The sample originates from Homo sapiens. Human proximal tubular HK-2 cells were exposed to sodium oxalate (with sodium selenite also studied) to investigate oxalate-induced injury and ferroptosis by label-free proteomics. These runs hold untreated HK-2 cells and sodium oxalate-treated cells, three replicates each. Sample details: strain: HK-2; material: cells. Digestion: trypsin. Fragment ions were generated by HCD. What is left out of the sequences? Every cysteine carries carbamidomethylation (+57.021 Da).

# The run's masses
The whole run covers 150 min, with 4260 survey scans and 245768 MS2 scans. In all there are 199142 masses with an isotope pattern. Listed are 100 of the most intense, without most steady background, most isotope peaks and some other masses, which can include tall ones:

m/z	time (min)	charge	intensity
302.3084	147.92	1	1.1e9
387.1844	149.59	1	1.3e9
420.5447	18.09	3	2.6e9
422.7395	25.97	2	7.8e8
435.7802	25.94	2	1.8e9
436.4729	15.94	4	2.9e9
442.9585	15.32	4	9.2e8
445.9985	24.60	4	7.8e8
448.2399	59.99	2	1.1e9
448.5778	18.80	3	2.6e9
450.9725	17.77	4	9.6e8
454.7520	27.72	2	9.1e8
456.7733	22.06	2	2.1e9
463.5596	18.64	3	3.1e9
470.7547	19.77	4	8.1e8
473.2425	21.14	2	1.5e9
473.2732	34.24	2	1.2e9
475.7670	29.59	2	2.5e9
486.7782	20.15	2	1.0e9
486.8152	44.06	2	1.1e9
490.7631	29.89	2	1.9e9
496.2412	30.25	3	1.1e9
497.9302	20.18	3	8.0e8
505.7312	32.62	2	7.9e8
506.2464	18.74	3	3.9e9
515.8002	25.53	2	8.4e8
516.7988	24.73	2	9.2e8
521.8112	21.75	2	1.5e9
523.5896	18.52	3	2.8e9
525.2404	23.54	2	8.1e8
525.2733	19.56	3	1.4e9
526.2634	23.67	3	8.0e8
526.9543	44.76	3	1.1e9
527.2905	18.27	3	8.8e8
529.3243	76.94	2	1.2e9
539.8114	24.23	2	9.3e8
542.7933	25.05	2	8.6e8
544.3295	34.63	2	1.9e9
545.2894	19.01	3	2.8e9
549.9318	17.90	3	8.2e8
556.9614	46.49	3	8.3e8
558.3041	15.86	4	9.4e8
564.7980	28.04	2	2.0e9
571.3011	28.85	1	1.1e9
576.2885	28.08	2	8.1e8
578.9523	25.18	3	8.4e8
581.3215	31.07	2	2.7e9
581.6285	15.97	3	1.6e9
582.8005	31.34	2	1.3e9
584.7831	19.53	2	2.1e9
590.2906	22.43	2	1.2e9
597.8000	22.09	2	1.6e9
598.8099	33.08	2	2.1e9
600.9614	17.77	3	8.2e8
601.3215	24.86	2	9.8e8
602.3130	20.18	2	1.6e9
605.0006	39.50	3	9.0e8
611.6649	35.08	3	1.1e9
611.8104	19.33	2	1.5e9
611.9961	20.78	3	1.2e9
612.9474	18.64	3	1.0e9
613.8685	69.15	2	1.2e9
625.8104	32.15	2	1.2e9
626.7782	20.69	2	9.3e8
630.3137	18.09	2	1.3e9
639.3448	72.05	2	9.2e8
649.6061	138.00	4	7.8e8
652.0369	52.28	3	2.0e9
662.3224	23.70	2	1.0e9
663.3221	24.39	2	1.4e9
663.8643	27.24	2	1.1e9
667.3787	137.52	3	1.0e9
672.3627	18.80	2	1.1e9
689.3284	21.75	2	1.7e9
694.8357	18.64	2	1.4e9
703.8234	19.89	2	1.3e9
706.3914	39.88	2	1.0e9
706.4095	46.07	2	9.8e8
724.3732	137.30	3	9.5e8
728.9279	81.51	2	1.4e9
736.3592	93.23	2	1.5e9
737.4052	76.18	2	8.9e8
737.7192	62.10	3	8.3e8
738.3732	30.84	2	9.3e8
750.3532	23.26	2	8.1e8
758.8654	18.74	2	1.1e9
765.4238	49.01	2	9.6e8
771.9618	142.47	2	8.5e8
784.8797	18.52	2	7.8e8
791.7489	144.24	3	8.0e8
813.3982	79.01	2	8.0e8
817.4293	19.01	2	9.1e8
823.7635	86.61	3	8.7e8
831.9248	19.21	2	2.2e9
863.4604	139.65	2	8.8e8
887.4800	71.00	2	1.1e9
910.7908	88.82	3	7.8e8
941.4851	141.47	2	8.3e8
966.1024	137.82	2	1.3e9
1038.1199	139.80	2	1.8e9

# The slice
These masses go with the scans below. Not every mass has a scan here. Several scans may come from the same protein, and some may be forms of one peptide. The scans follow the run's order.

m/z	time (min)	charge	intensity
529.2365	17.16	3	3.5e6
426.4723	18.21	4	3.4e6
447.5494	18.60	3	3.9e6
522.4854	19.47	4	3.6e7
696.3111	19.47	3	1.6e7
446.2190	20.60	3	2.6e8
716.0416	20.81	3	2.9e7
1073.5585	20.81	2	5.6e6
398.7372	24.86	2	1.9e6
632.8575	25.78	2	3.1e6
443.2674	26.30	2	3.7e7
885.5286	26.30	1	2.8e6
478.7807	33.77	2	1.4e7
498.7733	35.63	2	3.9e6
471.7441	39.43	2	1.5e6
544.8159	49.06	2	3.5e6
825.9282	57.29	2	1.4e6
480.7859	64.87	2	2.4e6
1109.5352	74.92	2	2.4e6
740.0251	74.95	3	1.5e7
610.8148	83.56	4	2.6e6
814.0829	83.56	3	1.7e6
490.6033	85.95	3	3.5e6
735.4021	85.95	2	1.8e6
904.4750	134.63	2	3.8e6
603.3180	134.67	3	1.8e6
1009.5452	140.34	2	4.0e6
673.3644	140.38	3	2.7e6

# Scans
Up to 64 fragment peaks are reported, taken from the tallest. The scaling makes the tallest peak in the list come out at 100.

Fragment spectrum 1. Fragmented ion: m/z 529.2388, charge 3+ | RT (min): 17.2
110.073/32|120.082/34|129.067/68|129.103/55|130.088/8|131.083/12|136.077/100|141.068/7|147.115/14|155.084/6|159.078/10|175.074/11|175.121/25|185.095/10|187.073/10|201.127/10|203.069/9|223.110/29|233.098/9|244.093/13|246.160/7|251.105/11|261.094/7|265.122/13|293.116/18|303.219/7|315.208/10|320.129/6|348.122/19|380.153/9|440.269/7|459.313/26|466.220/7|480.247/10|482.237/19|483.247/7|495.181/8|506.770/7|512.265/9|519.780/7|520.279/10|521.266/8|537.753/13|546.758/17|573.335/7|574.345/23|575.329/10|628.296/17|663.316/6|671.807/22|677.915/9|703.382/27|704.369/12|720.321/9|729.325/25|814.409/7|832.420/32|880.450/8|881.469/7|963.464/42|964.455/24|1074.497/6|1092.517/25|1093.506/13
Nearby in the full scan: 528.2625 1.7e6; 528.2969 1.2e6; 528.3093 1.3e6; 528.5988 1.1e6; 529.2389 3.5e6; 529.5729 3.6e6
Possible peptides:
  GADSYEMEEDGVRK - secure
Identified fragments: 129.07: b2, 129.10: y1-H2O, 130.09: y1-NH3, 136.08: imm Y, 147.12: y1, 159.08: int. AD-CO, 175.07: int. DS-CO, 187.07: int. AD, 203.07: int. DS, 223.11: int. SY-CO, 233.10: int. EM-CO, 244.09: b3, 251.11: int. SY, 261.09: int. EM, 265.12: int. YE-CO, 293.12: int. YE, 303.22: y2, 459.31: y4, 482.24: y8^2+, 495.18: int. DSYE, 537.75: y9-H2O^2+, 546.76: y9^2+, 574.35: y5, 628.30: y10^2+, 671.81: y11^2+, 703.38: y6, 720.32: y12-H2O^2+, 729.33: y12^2+, 814.41: y7-H2O, 832.42: y7, 963.46: y8, 1074.50: y9-H2O, 1092.52: y9

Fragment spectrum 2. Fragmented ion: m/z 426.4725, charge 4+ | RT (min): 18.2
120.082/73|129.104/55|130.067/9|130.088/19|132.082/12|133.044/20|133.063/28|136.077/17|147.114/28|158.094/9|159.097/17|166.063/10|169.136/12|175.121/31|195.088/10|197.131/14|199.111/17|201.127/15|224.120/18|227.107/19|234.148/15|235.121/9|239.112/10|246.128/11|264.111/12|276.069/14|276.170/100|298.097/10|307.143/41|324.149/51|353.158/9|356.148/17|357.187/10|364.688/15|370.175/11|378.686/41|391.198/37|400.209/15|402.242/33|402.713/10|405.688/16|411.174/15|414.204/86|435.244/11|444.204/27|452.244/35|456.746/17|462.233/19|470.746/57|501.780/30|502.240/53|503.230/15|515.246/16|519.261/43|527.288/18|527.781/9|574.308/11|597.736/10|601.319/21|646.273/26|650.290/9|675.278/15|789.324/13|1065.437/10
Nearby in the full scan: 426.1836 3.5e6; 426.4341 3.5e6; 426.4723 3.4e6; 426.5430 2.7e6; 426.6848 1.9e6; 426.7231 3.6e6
Possible peptides:
  NPVHNGHALLMQDTR - secure
Identified fragments: 158.09: y1-NH3, 175.12: y1, 276.17: y2, 370.18: b7-NH3^2+, 378.69: b7^2+, 391.20: y3, 405.69: b8-NH3^2+, 414.20: b8^2+, 462.23: b9-NH3^2+, 470.75: b9^2+, 519.26: y4, 527.29: b10^2+

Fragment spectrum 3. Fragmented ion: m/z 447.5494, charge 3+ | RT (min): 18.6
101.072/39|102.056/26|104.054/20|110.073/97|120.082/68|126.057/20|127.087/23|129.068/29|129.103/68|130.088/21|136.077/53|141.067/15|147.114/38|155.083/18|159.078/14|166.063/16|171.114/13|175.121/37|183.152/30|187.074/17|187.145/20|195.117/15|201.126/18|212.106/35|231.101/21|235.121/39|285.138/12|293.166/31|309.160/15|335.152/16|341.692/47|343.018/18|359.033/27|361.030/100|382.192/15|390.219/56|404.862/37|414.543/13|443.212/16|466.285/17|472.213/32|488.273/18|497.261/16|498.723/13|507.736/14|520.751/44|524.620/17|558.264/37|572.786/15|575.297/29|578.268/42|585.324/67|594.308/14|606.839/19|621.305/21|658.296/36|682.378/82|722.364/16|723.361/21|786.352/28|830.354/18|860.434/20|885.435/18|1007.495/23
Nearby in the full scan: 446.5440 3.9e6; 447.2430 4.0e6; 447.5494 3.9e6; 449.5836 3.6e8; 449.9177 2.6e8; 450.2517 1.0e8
Possible peptides:
  AGPTEVQWHCR - secure
Identified fragments: 101.07: a2, 102.06: imm E, 110.07: imm H, 129.07: b2, 175.12: y1, 309.16: b4-H2O, 335.15: y2, 404.86: y9^3+, 443.21: y6^2+, 472.21: y3, 507.74: y7^2+, 558.26: y8^2+, 658.30: y4, 786.35: y5, 885.44: y6

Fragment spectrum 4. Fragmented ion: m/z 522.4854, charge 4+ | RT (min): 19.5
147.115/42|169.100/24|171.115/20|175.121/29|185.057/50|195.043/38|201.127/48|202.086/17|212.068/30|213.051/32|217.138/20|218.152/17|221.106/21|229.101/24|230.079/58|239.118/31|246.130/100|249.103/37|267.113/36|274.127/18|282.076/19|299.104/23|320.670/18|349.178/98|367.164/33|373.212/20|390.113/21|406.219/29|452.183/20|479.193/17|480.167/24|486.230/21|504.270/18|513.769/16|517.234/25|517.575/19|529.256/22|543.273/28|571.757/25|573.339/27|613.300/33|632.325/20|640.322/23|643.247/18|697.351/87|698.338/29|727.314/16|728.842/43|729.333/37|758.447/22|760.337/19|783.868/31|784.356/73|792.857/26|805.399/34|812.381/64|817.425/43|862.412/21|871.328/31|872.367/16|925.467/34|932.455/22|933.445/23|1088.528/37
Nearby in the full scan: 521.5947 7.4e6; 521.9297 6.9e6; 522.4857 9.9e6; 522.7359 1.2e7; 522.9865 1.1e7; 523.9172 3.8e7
Possible peptides:
  DNCIQCAHYIDGPHCVK - secure
Identified fragments: 147.12: y1, 202.09: a2, 212.07: b2-H2O, 213.05: b2-NH3, 230.08: b2, 320.67: y5^2+, 349.18: y6^2+, 390.11: b3, 406.22: y3, 486.23: y12^3+, 543.27: y4, 613.30: y10^2+, 640.32: y5, 697.35: y6, 728.84: y12^2+, 783.87: y13-H2O^2+, 784.36: y13-NH3^2+, 792.86: y13^2+, 812.38: y7, 925.47: y8, 1088.53: y9

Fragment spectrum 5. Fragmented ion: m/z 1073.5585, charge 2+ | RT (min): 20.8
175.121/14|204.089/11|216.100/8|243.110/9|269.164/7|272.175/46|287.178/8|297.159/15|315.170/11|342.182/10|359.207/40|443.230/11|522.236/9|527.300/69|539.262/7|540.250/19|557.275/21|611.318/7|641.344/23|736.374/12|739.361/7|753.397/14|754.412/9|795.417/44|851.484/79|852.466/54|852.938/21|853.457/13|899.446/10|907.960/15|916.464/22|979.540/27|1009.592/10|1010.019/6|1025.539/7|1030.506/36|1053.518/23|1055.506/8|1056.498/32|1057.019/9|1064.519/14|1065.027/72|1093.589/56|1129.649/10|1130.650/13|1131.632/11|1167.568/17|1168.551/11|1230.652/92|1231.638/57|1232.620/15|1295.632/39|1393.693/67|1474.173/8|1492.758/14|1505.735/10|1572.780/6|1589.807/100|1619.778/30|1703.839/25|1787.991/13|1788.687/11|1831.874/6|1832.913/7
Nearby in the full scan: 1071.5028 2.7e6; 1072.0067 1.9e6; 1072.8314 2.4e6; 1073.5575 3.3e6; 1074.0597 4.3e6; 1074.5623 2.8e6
Possible peptides:
  AGSVQNPVYHNQPLNPAPSR - secure
Identified fragments: 175.12: y1, 216.10: b3, 243.11: int. QN, 297.16: b4-H2O, 315.17: b4, 342.18: y3-NH3, 359.21: y3, 443.23: b5, 527.30: y5, 539.26: b6-H2O, 540.25: b6-NH3, 557.28: b6, 641.34: y6, 736.37: b8-NH3, 739.36: int. PVYHNQ, 753.40: b8, 795.42: y14^2+, 851.48: y8, 899.45: b9-NH3, 907.96: y16-NH3^2+, 916.46: b9, 979.54: y9, 1053.52: b10, 1065.03: prec-NH3^2+, 1093.59: y10, 1167.57: b11, 1230.65: y11, 1295.63: b12, 1393.69: y12

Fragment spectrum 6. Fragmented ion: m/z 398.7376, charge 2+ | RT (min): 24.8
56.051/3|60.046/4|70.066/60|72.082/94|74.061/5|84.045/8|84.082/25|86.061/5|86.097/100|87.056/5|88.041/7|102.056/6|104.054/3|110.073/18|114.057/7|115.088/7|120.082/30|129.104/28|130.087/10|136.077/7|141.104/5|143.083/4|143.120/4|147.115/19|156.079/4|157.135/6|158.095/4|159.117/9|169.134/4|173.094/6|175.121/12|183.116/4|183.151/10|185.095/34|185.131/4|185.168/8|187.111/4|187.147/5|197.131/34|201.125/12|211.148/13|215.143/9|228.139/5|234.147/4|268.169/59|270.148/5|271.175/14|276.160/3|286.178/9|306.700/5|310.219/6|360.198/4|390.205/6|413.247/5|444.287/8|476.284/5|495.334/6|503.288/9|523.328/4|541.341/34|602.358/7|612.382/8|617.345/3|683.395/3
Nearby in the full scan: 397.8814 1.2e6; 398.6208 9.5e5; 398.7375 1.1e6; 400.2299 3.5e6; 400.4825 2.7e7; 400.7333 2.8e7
Possible peptides:
  (ac)-AAAPPLSK - secure
Identified fragments: 60.05: imm S, 70.07: imm P, 84.08: imm K-NH3, 86.06: a1, 86.10: imm L/I, 114.06: b1, 129.10: y1-H2O, 130.09: y1-NH3, 147.12: y1, 185.10: b2, 228.14: a3, 234.15: y2, 271.18: y5^2+, 444.29: y4, 523.33: y5-H2O, 541.34: y5, 612.38: y6

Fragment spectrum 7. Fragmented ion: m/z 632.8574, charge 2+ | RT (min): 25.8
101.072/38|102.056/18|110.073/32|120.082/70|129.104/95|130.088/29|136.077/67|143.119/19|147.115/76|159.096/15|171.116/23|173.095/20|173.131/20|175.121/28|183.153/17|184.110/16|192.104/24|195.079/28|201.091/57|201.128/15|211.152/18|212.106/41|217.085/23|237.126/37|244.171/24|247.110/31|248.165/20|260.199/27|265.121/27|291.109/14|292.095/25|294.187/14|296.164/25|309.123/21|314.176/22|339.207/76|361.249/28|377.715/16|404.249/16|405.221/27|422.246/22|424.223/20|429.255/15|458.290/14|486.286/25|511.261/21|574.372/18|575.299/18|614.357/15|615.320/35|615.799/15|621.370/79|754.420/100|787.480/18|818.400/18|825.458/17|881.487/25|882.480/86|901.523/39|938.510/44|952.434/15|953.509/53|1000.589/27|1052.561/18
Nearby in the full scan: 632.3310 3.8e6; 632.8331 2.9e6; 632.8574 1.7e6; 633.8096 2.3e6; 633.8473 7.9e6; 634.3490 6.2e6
Possible peptides:
  YTVNNVNVITK - secure
Identified fragments: 129.10: y1-H2O, 130.09: y1-NH3, 136.08: imm Y, 147.12: y1, 237.13: a2, 247.11: b2-H2O, 248.17: y2, 265.12: b2, 361.25: y3, 787.48: y7, 901.52: y8, 1000.59: y9

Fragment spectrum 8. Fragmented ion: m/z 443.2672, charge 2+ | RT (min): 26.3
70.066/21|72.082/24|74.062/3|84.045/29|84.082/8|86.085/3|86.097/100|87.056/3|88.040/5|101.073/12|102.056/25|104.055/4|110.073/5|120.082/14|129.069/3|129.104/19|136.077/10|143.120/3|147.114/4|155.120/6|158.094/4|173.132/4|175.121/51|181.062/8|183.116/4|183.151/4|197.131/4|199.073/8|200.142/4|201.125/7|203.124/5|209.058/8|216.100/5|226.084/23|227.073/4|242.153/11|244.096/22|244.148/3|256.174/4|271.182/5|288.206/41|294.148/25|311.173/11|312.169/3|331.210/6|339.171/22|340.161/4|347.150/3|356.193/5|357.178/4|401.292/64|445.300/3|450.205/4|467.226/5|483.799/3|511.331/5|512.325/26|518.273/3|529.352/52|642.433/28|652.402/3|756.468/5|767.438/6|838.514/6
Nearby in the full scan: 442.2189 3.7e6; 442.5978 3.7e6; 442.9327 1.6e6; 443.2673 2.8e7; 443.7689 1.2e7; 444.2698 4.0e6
Possible peptides:
  ENLQIIR - secure
Identified fragments: 84.05: imm E-H2O, 86.10: imm L/I, 87.06: imm N, 101.07: imm Q, 102.06: a1, 158.09: y1-NH3, 175.12: y1, 216.10: a2, 226.08: b2-H2O, 242.15: int. LQ, 244.10: b2, 271.18: y2-NH3, 288.21: y2, 339.17: b3-H2O, 357.18: b3, 401.29: y3, 467.23: b4-H2O, 512.33: y4-NH3, 529.35: y4, 642.43: y5

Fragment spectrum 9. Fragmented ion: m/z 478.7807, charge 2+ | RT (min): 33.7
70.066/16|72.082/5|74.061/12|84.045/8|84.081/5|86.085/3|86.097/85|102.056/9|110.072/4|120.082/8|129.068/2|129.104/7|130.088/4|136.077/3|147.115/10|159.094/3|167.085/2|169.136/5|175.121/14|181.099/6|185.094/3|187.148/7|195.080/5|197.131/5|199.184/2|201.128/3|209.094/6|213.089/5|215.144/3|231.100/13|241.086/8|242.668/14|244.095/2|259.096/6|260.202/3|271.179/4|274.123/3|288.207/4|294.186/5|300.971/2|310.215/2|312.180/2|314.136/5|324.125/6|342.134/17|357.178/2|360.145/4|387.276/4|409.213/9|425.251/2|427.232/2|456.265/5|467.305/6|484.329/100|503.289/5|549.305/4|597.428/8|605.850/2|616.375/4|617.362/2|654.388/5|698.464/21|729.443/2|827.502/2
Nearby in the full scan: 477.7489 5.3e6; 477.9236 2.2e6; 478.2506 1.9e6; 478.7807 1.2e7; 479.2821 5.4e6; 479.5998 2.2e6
Possible peptides:
  EETLPVIR - secure
Identified fragments: 70.07: imm P, 72.08: imm V, 74.06: imm T, 84.05: imm E-H2O, 86.10: imm L/I, 102.06: a1, 169.14: int. PV-CO, 175.12: y1, 197.13: int. PV, 231.10: a2, 241.09: b2-H2O, 242.67: y4^2+, 259.10: b2, 271.18: y2-NH3, 288.21: y2, 310.22: int. LPV, 342.13: b3-H2O, 360.15: b3, 387.28: y3, 467.31: y4-NH3, 484.33: y4, 698.46: y6, 827.50: y7

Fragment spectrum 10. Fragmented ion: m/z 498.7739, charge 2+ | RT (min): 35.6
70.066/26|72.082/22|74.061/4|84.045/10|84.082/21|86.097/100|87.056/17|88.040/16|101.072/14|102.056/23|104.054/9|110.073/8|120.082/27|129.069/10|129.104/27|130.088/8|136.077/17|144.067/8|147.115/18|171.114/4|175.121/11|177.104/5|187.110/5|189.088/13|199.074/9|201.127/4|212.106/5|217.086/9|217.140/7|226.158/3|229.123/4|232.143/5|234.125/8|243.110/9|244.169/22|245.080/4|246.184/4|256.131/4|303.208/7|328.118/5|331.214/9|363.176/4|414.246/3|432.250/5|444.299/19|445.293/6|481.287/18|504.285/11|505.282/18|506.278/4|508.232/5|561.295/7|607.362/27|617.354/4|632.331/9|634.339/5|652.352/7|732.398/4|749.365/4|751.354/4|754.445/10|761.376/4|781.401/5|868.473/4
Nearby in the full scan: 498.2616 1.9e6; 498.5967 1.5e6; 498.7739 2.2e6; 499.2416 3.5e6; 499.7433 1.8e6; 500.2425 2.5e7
Possible peptides:
  GANFYIVGR - probable
Identified fragments: 72.08: imm V, 86.10: imm L/I, 87.06: imm N, 101.07: a2, 120.08: imm F, 129.07: b2, 136.08: imm Y, 175.12: y1, 232.14: y2, 243.11: b3, 331.21: y3, 444.30: y4, 607.36: y5, 754.45: y6, 868.47: y7

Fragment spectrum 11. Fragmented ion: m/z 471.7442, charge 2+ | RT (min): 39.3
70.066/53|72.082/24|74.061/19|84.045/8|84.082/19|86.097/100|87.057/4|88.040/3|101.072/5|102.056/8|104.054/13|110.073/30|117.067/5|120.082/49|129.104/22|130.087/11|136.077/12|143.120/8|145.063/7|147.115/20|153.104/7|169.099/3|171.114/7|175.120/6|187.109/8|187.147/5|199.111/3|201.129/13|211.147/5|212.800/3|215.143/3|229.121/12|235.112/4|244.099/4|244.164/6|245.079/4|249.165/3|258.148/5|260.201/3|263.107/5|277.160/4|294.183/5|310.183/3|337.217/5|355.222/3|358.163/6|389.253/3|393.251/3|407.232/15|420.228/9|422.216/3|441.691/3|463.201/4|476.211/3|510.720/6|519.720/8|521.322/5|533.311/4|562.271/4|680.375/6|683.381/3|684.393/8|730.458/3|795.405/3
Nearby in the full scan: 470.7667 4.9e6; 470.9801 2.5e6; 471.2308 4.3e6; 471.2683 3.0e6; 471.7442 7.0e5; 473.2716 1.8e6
Possible peptides:
  FDFISGTR - favoured
Identified fragments: 74.06: imm T, 86.10: imm L/I, 88.04: imm D, 120.08: imm F, 175.12: y1, 235.11: a2, 258.15: y5-H2O^2+, 263.11: b2, 420.23: y4, 533.31: y5, 680.38: y6, 795.41: y7

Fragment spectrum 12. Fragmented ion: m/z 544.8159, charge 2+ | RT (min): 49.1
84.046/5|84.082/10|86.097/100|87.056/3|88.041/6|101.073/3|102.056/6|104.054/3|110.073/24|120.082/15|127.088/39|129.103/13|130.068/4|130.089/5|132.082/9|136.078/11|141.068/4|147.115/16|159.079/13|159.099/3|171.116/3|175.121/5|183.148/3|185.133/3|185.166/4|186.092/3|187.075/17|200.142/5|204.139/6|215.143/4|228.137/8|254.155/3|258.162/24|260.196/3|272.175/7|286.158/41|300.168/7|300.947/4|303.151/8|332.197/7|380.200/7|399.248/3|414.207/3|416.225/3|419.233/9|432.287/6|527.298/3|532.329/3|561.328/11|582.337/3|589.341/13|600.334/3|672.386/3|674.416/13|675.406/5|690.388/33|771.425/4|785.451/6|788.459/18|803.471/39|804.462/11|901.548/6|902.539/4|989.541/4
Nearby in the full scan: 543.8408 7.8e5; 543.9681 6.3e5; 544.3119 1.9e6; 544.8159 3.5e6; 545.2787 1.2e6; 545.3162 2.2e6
Possible peptides:
  VWLTGLSGAGK - secure
Identified fragments: 84.08: imm K-NH3, 86.10: imm L/I, 129.10: y1-H2O, 130.09: y1-NH3, 141.07: int. TG-H2O, 147.12: y1, 159.08: int. TG, 171.12: int. GL, 204.14: y2, 215.14: int. LT, 258.16: a2, 286.16: b2, 332.20: y4, 399.25: b3, 419.23: y5, 589.34: y7, 690.39: y8, 803.47: y9

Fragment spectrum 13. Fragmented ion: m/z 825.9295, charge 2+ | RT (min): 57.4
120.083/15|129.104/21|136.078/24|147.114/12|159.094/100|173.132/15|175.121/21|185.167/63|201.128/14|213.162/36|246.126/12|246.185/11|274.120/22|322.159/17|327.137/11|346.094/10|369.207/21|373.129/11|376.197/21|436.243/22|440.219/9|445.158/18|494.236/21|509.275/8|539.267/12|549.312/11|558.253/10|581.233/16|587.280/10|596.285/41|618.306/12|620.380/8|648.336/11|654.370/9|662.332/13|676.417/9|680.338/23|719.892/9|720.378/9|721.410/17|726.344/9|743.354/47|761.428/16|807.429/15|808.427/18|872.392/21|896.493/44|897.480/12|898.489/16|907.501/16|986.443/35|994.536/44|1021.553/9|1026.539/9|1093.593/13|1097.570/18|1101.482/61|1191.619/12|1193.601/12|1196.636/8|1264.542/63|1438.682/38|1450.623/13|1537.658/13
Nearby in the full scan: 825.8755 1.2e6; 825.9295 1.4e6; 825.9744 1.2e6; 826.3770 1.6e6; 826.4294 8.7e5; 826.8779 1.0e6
Possible peptides:
  IVDDDVSWTAISTTK - secure
Identified fragments: 129.10: y1-H2O, 147.11: y1, 159.09: imm W, 185.17: a2, 213.16: b2, 436.24: y4, 445.16: int. VDDD, 558.25: b5, 662.33: y12^2+, 721.41: y7, 726.34: b7-H2O, 907.50: y8, 994.54: y9, 1093.59: y10, 1191.62: y11-NH3, 1438.68: y13

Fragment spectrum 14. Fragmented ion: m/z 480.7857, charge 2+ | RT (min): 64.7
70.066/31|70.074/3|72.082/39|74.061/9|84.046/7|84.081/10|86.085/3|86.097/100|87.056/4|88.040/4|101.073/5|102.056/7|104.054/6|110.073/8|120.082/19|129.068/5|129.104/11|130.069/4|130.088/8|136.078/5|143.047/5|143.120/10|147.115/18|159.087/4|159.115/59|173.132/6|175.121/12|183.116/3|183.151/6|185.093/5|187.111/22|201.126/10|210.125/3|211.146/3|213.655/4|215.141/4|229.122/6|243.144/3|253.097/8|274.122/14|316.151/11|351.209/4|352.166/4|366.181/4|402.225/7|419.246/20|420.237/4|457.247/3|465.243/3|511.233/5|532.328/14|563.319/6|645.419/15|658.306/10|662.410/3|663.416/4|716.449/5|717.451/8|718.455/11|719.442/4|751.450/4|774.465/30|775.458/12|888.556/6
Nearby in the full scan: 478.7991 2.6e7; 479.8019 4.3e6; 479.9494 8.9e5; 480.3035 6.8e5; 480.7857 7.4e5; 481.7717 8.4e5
Possible peptides:
  SVEIIPFR - secure
Identified fragments: 70.07: imm P, 72.08: imm V, 84.05: imm E-H2O, 86.10: imm L/I, 102.06: imm E, 120.08: imm F, 159.12: a2, 175.12: y1, 183.15: int. IP-CO, 187.11: b2, 201.13: int. VE-CO, 211.15: int. IP, 229.12: int. VE, 316.15: b3, 402.23: y3-NH3, 419.25: y3, 532.33: y4, 645.42: y5, 774.47: y6

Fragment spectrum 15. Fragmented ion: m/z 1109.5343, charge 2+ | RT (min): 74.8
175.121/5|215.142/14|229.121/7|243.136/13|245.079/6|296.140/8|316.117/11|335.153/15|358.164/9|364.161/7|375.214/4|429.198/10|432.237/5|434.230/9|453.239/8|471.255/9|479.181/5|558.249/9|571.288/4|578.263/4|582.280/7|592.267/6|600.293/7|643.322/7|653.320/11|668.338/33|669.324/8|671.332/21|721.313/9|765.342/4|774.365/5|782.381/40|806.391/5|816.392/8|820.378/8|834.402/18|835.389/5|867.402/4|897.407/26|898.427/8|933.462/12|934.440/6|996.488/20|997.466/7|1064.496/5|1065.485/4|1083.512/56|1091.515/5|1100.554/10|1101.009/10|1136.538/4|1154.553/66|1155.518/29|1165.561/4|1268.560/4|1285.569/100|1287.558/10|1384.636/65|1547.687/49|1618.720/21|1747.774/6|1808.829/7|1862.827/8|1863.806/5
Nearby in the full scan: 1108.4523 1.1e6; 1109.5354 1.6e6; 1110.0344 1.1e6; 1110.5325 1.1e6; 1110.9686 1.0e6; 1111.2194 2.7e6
Possible peptides:
  EILDEAYVMASVDNPHVCR - secure
Identified fragments: 175.12: y1, 215.14: a2, 229.12: int. LD, 243.14: b2, 245.08: int. DE, 316.12: int. DEA, 335.15: y2, 358.16: int. LDE, 434.23: y3, 453.24: b4-H2O, 471.26: b4, 479.18: int. DEAY, 571.29: y4, 582.28: b5-H2O, 600.29: b5, 653.32: b6-H2O, 668.34: y5, 671.33: b6, 765.34: y6-NH3, 774.37: y13^2+, 782.38: y6, 816.39: b7-H2O, 834.40: b7, 897.41: y7, 933.46: b8, 996.49: y8, 1064.50: b9, 1065.49: y9-H2O, 1083.51: y9, 1101.01: prec-NH3^2+, 1136.54: y10-H2O, 1154.55: y10, 1268.56: y11-NH3, 1285.57: y11, 1384.64: y12, 1747.77: y15, 1862.83: y16

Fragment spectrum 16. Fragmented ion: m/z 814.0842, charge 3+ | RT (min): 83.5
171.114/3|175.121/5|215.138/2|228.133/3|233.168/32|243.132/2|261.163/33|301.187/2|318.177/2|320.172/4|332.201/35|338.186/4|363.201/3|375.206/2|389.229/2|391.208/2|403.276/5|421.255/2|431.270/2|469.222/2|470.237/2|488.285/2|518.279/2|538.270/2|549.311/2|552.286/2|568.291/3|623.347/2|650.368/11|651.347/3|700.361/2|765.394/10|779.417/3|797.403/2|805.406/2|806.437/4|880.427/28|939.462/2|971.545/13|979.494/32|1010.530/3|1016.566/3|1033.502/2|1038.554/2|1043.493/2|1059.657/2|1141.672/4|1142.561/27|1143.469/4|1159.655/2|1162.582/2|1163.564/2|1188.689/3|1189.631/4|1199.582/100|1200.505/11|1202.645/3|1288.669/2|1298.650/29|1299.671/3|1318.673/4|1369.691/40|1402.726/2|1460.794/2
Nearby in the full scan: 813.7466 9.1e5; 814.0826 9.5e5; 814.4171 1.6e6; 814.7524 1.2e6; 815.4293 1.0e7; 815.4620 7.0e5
Possible peptides:
  ISHMVIEEVNFMQNHLEIEK - probable
Identified fragments: 320.17: b3-H2O, 338.19: b3, 469.22: b4, 470.24: b8^2+, 518.28: y4, 568.29: b5, 880.43: y14^2+, 939.46: b8, 1010.53: y8, 1043.49: y17-NH3^2+

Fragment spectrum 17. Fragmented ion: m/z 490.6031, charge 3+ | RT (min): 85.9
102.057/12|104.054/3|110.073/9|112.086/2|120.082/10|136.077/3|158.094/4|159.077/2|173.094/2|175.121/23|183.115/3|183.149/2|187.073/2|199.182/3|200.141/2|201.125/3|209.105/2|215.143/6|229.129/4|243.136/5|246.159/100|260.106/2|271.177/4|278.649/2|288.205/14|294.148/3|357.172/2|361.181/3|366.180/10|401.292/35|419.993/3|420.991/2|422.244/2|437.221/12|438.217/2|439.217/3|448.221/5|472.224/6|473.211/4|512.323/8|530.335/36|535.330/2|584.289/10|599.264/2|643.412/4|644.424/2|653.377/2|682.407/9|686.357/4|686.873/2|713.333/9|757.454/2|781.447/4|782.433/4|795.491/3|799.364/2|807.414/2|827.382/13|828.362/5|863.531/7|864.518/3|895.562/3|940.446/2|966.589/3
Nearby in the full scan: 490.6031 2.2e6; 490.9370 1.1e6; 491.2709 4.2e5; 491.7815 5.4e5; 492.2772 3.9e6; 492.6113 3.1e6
Possible peptides:
  DLHAFENLEIIR - secure
Identified fragments: 102.06: imm E, 110.07: imm H, 120.08: imm F, 158.09: y1-NH3, 175.12: y1, 201.13: a2, 209.11: int. HA, 215.14: int. LE-CO, 243.14: int. LE, 271.18: y2-NH3, 288.21: y2, 357.17: b6^2+, 366.18: b3, 401.29: y3, 437.22: b4, 512.32: y4-H2O, 530.34: y4, 584.29: b5, 643.41: y5, 713.33: b6, 757.45: y6, 827.38: b7, 940.45: b8

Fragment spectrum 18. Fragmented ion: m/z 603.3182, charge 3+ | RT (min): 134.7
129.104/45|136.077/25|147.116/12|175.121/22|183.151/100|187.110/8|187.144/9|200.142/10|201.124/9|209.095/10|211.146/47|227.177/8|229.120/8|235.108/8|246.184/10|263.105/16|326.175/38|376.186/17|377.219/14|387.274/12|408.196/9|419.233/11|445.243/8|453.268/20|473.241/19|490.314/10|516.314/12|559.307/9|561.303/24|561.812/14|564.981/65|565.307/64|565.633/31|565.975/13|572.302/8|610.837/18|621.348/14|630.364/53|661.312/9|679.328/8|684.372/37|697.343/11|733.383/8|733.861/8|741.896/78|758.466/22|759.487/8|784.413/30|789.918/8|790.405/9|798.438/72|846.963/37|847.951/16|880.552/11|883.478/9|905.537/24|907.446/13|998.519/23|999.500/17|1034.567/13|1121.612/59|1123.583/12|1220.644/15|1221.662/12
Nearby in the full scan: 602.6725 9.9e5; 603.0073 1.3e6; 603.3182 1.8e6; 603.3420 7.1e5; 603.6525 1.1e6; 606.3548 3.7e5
Possible peptides:
  QPPICTIDVYMIMVK - probable
Identified fragments: 129.10: y1-H2O, 136.08: imm Y, 147.12: y1, 209.10: b2-NH3, 246.18: y2, 377.22: y3, 419.23: b4-NH3, 490.31: y4, 621.35: y5, 679.33: b6-H2O, 697.34: b6, 784.41: y6, 883.48: y7, 907.45: b8-H2O, 998.52: y8

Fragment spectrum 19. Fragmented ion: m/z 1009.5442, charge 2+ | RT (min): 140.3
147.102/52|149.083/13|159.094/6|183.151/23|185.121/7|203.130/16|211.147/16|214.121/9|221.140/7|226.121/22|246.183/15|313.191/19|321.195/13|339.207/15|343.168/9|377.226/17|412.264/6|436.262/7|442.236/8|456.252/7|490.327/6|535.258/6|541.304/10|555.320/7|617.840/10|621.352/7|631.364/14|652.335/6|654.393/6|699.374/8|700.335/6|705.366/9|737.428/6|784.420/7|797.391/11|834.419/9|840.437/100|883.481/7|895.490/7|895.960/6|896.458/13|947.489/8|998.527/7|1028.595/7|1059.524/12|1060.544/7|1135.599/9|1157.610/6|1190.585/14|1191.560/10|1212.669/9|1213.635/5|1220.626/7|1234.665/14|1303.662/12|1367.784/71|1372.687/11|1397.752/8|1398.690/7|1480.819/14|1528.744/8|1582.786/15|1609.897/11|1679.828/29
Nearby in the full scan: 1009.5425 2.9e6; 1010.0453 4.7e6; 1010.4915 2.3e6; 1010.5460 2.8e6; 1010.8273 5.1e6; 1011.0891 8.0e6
Against scan 18, this peptide measures about 210.14 Da heavier. Shared peaks include that scan's y2, y3, y5, y6, y7 and y8.
Possible peptides:
  LPQPPICTIDVYMIMVK - secure
Identified fragments: 183.15: a2, 211.15: b2, 246.18: y2, 321.20: b3-H2O, 339.21: b3, 377.23: y3, 436.26: b4, 621.35: y5, 784.42: y6, 840.44: y14^2+, 883.48: y7, 895.96: y15-NH3^2+, 998.53: y8, 1135.60: b10, 1212.67: y10, 1234.67: b11, 1372.69: y11, 1397.75: b12

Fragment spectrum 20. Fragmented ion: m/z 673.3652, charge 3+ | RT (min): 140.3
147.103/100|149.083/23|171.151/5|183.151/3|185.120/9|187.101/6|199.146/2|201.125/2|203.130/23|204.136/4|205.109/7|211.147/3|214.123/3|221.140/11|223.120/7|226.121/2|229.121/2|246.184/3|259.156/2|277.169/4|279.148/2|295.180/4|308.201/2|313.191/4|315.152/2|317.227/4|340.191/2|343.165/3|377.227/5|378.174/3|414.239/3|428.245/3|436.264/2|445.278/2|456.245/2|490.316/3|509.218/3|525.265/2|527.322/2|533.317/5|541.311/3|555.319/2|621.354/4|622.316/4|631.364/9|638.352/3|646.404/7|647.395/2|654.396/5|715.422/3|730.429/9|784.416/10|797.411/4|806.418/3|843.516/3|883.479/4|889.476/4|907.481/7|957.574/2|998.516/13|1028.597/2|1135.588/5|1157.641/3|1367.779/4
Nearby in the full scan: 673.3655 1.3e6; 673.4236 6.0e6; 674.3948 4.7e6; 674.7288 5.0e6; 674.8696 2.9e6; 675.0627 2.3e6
Same neutral mass as scan 19, in a different charge state and at about the same time. Shared peaks include scan 19's b4, b10, y2, y3, y5, y6, y7 and y8.
Possible peptides:
  LPQPPICTIDVYMIMVK - secure
Identified fragments: 183.15: a2, 211.15: b2, 246.18: y2, 377.23: y3, 436.26: b4, 490.32: y4, 533.32: b5, 621.35: y5, 646.40: b6, 784.42: y6, 806.42: b7, 883.48: y7, 889.48: b8-H2O, 907.48: b8, 998.52: y8, 1135.59: b10

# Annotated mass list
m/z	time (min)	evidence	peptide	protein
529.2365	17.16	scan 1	GADSYEMEEDGVRK	EGFR
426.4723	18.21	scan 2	NPVHNGHALLMQDTR	PAPSS2
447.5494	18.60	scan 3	AGPTEVQWHCR	PAPSS2 (or a close relative)
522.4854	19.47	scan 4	DNCIQCAHYIDGPHCVK	EGFR
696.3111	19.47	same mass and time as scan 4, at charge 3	DNCIQCAHYIDGPHCVK	EGFR
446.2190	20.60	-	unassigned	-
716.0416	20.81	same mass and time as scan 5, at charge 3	AGSVQNPVYHNQPLNPAPSR	EGFR
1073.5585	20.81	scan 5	AGSVQNPVYHNQPLNPAPSR	EGFR
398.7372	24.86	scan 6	(ac)-AAAPPLSK	BUD13
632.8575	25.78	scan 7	YTVNNVNVITK	ANKRD13A
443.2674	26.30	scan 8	ENLQIIR	EGFR
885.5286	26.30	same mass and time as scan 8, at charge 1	ENLQIIR	EGFR
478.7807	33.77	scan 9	EETLPVIR	GET3
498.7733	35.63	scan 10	GANFYIVGR	PAPSS2 (or a close relative)
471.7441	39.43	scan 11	FDFISGTR (uncertain)	PAPSS2, if the peptide is right
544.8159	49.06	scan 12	VWLTGLSGAGK	PAPSS2 (or a close relative)
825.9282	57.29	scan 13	IVDDDVSWTAISTTK	BUD13
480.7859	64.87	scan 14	SVEIIPFR	PAPSS2
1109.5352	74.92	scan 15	EILDEAYVMASVDNPHVCR	EGFR
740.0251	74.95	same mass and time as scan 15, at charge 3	EILDEAYVMASVDNPHVCR	EGFR
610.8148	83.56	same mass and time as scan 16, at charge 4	ISHMVIEEVNFMQNHLEIEK	SHTN1
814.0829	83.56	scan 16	ISHMVIEEVNFMQNHLEIEK	SHTN1
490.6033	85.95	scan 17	DLHAFENLEIIR	EGFR
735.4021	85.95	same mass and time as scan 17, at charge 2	DLHAFENLEIIR	EGFR
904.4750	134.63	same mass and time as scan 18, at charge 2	QPPICTIDVYMIMVK	EGFR (or a close relative)
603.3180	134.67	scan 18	QPPICTIDVYMIMVK	EGFR (or a close relative)
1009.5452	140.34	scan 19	LPQPPICTIDVYMIMVK	EGFR (or a close relative)
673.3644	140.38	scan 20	LPQPPICTIDVYMIMVK	EGFR (or a close relative)

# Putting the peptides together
- Scans 1, 4, 5, 8, 15, 17, 18, 19 and 20: 8 peptides of Epidermal growth factor receptor (EGFR, P00533). These scans cover residues 102-108, 312-325, 416-427, 577-593, 758-776, 933-949 and 1102-1121 of its 1210 residues. 2 of the peptides could also come from a close relative.
- Scans 2, 3, 10, 12 and 14: 5 peptides of Bifunctional 3'-phosphoadenosine 5'-phosphosulfate synthase 2 (PAPSS2, O95340). These scans cover residues 45-55, 412-426, 488-498, 504-512 and 544-551 of its 614 residues. 3 of the peptides could also come from a close relative. Scan 11 may belong here too.
- Scans 6 and 13: 2 peptides of BUD13 homolog (BUD13, Q9BRD0). These scans cover residues 2-9 and 51-65 of its 619 residues.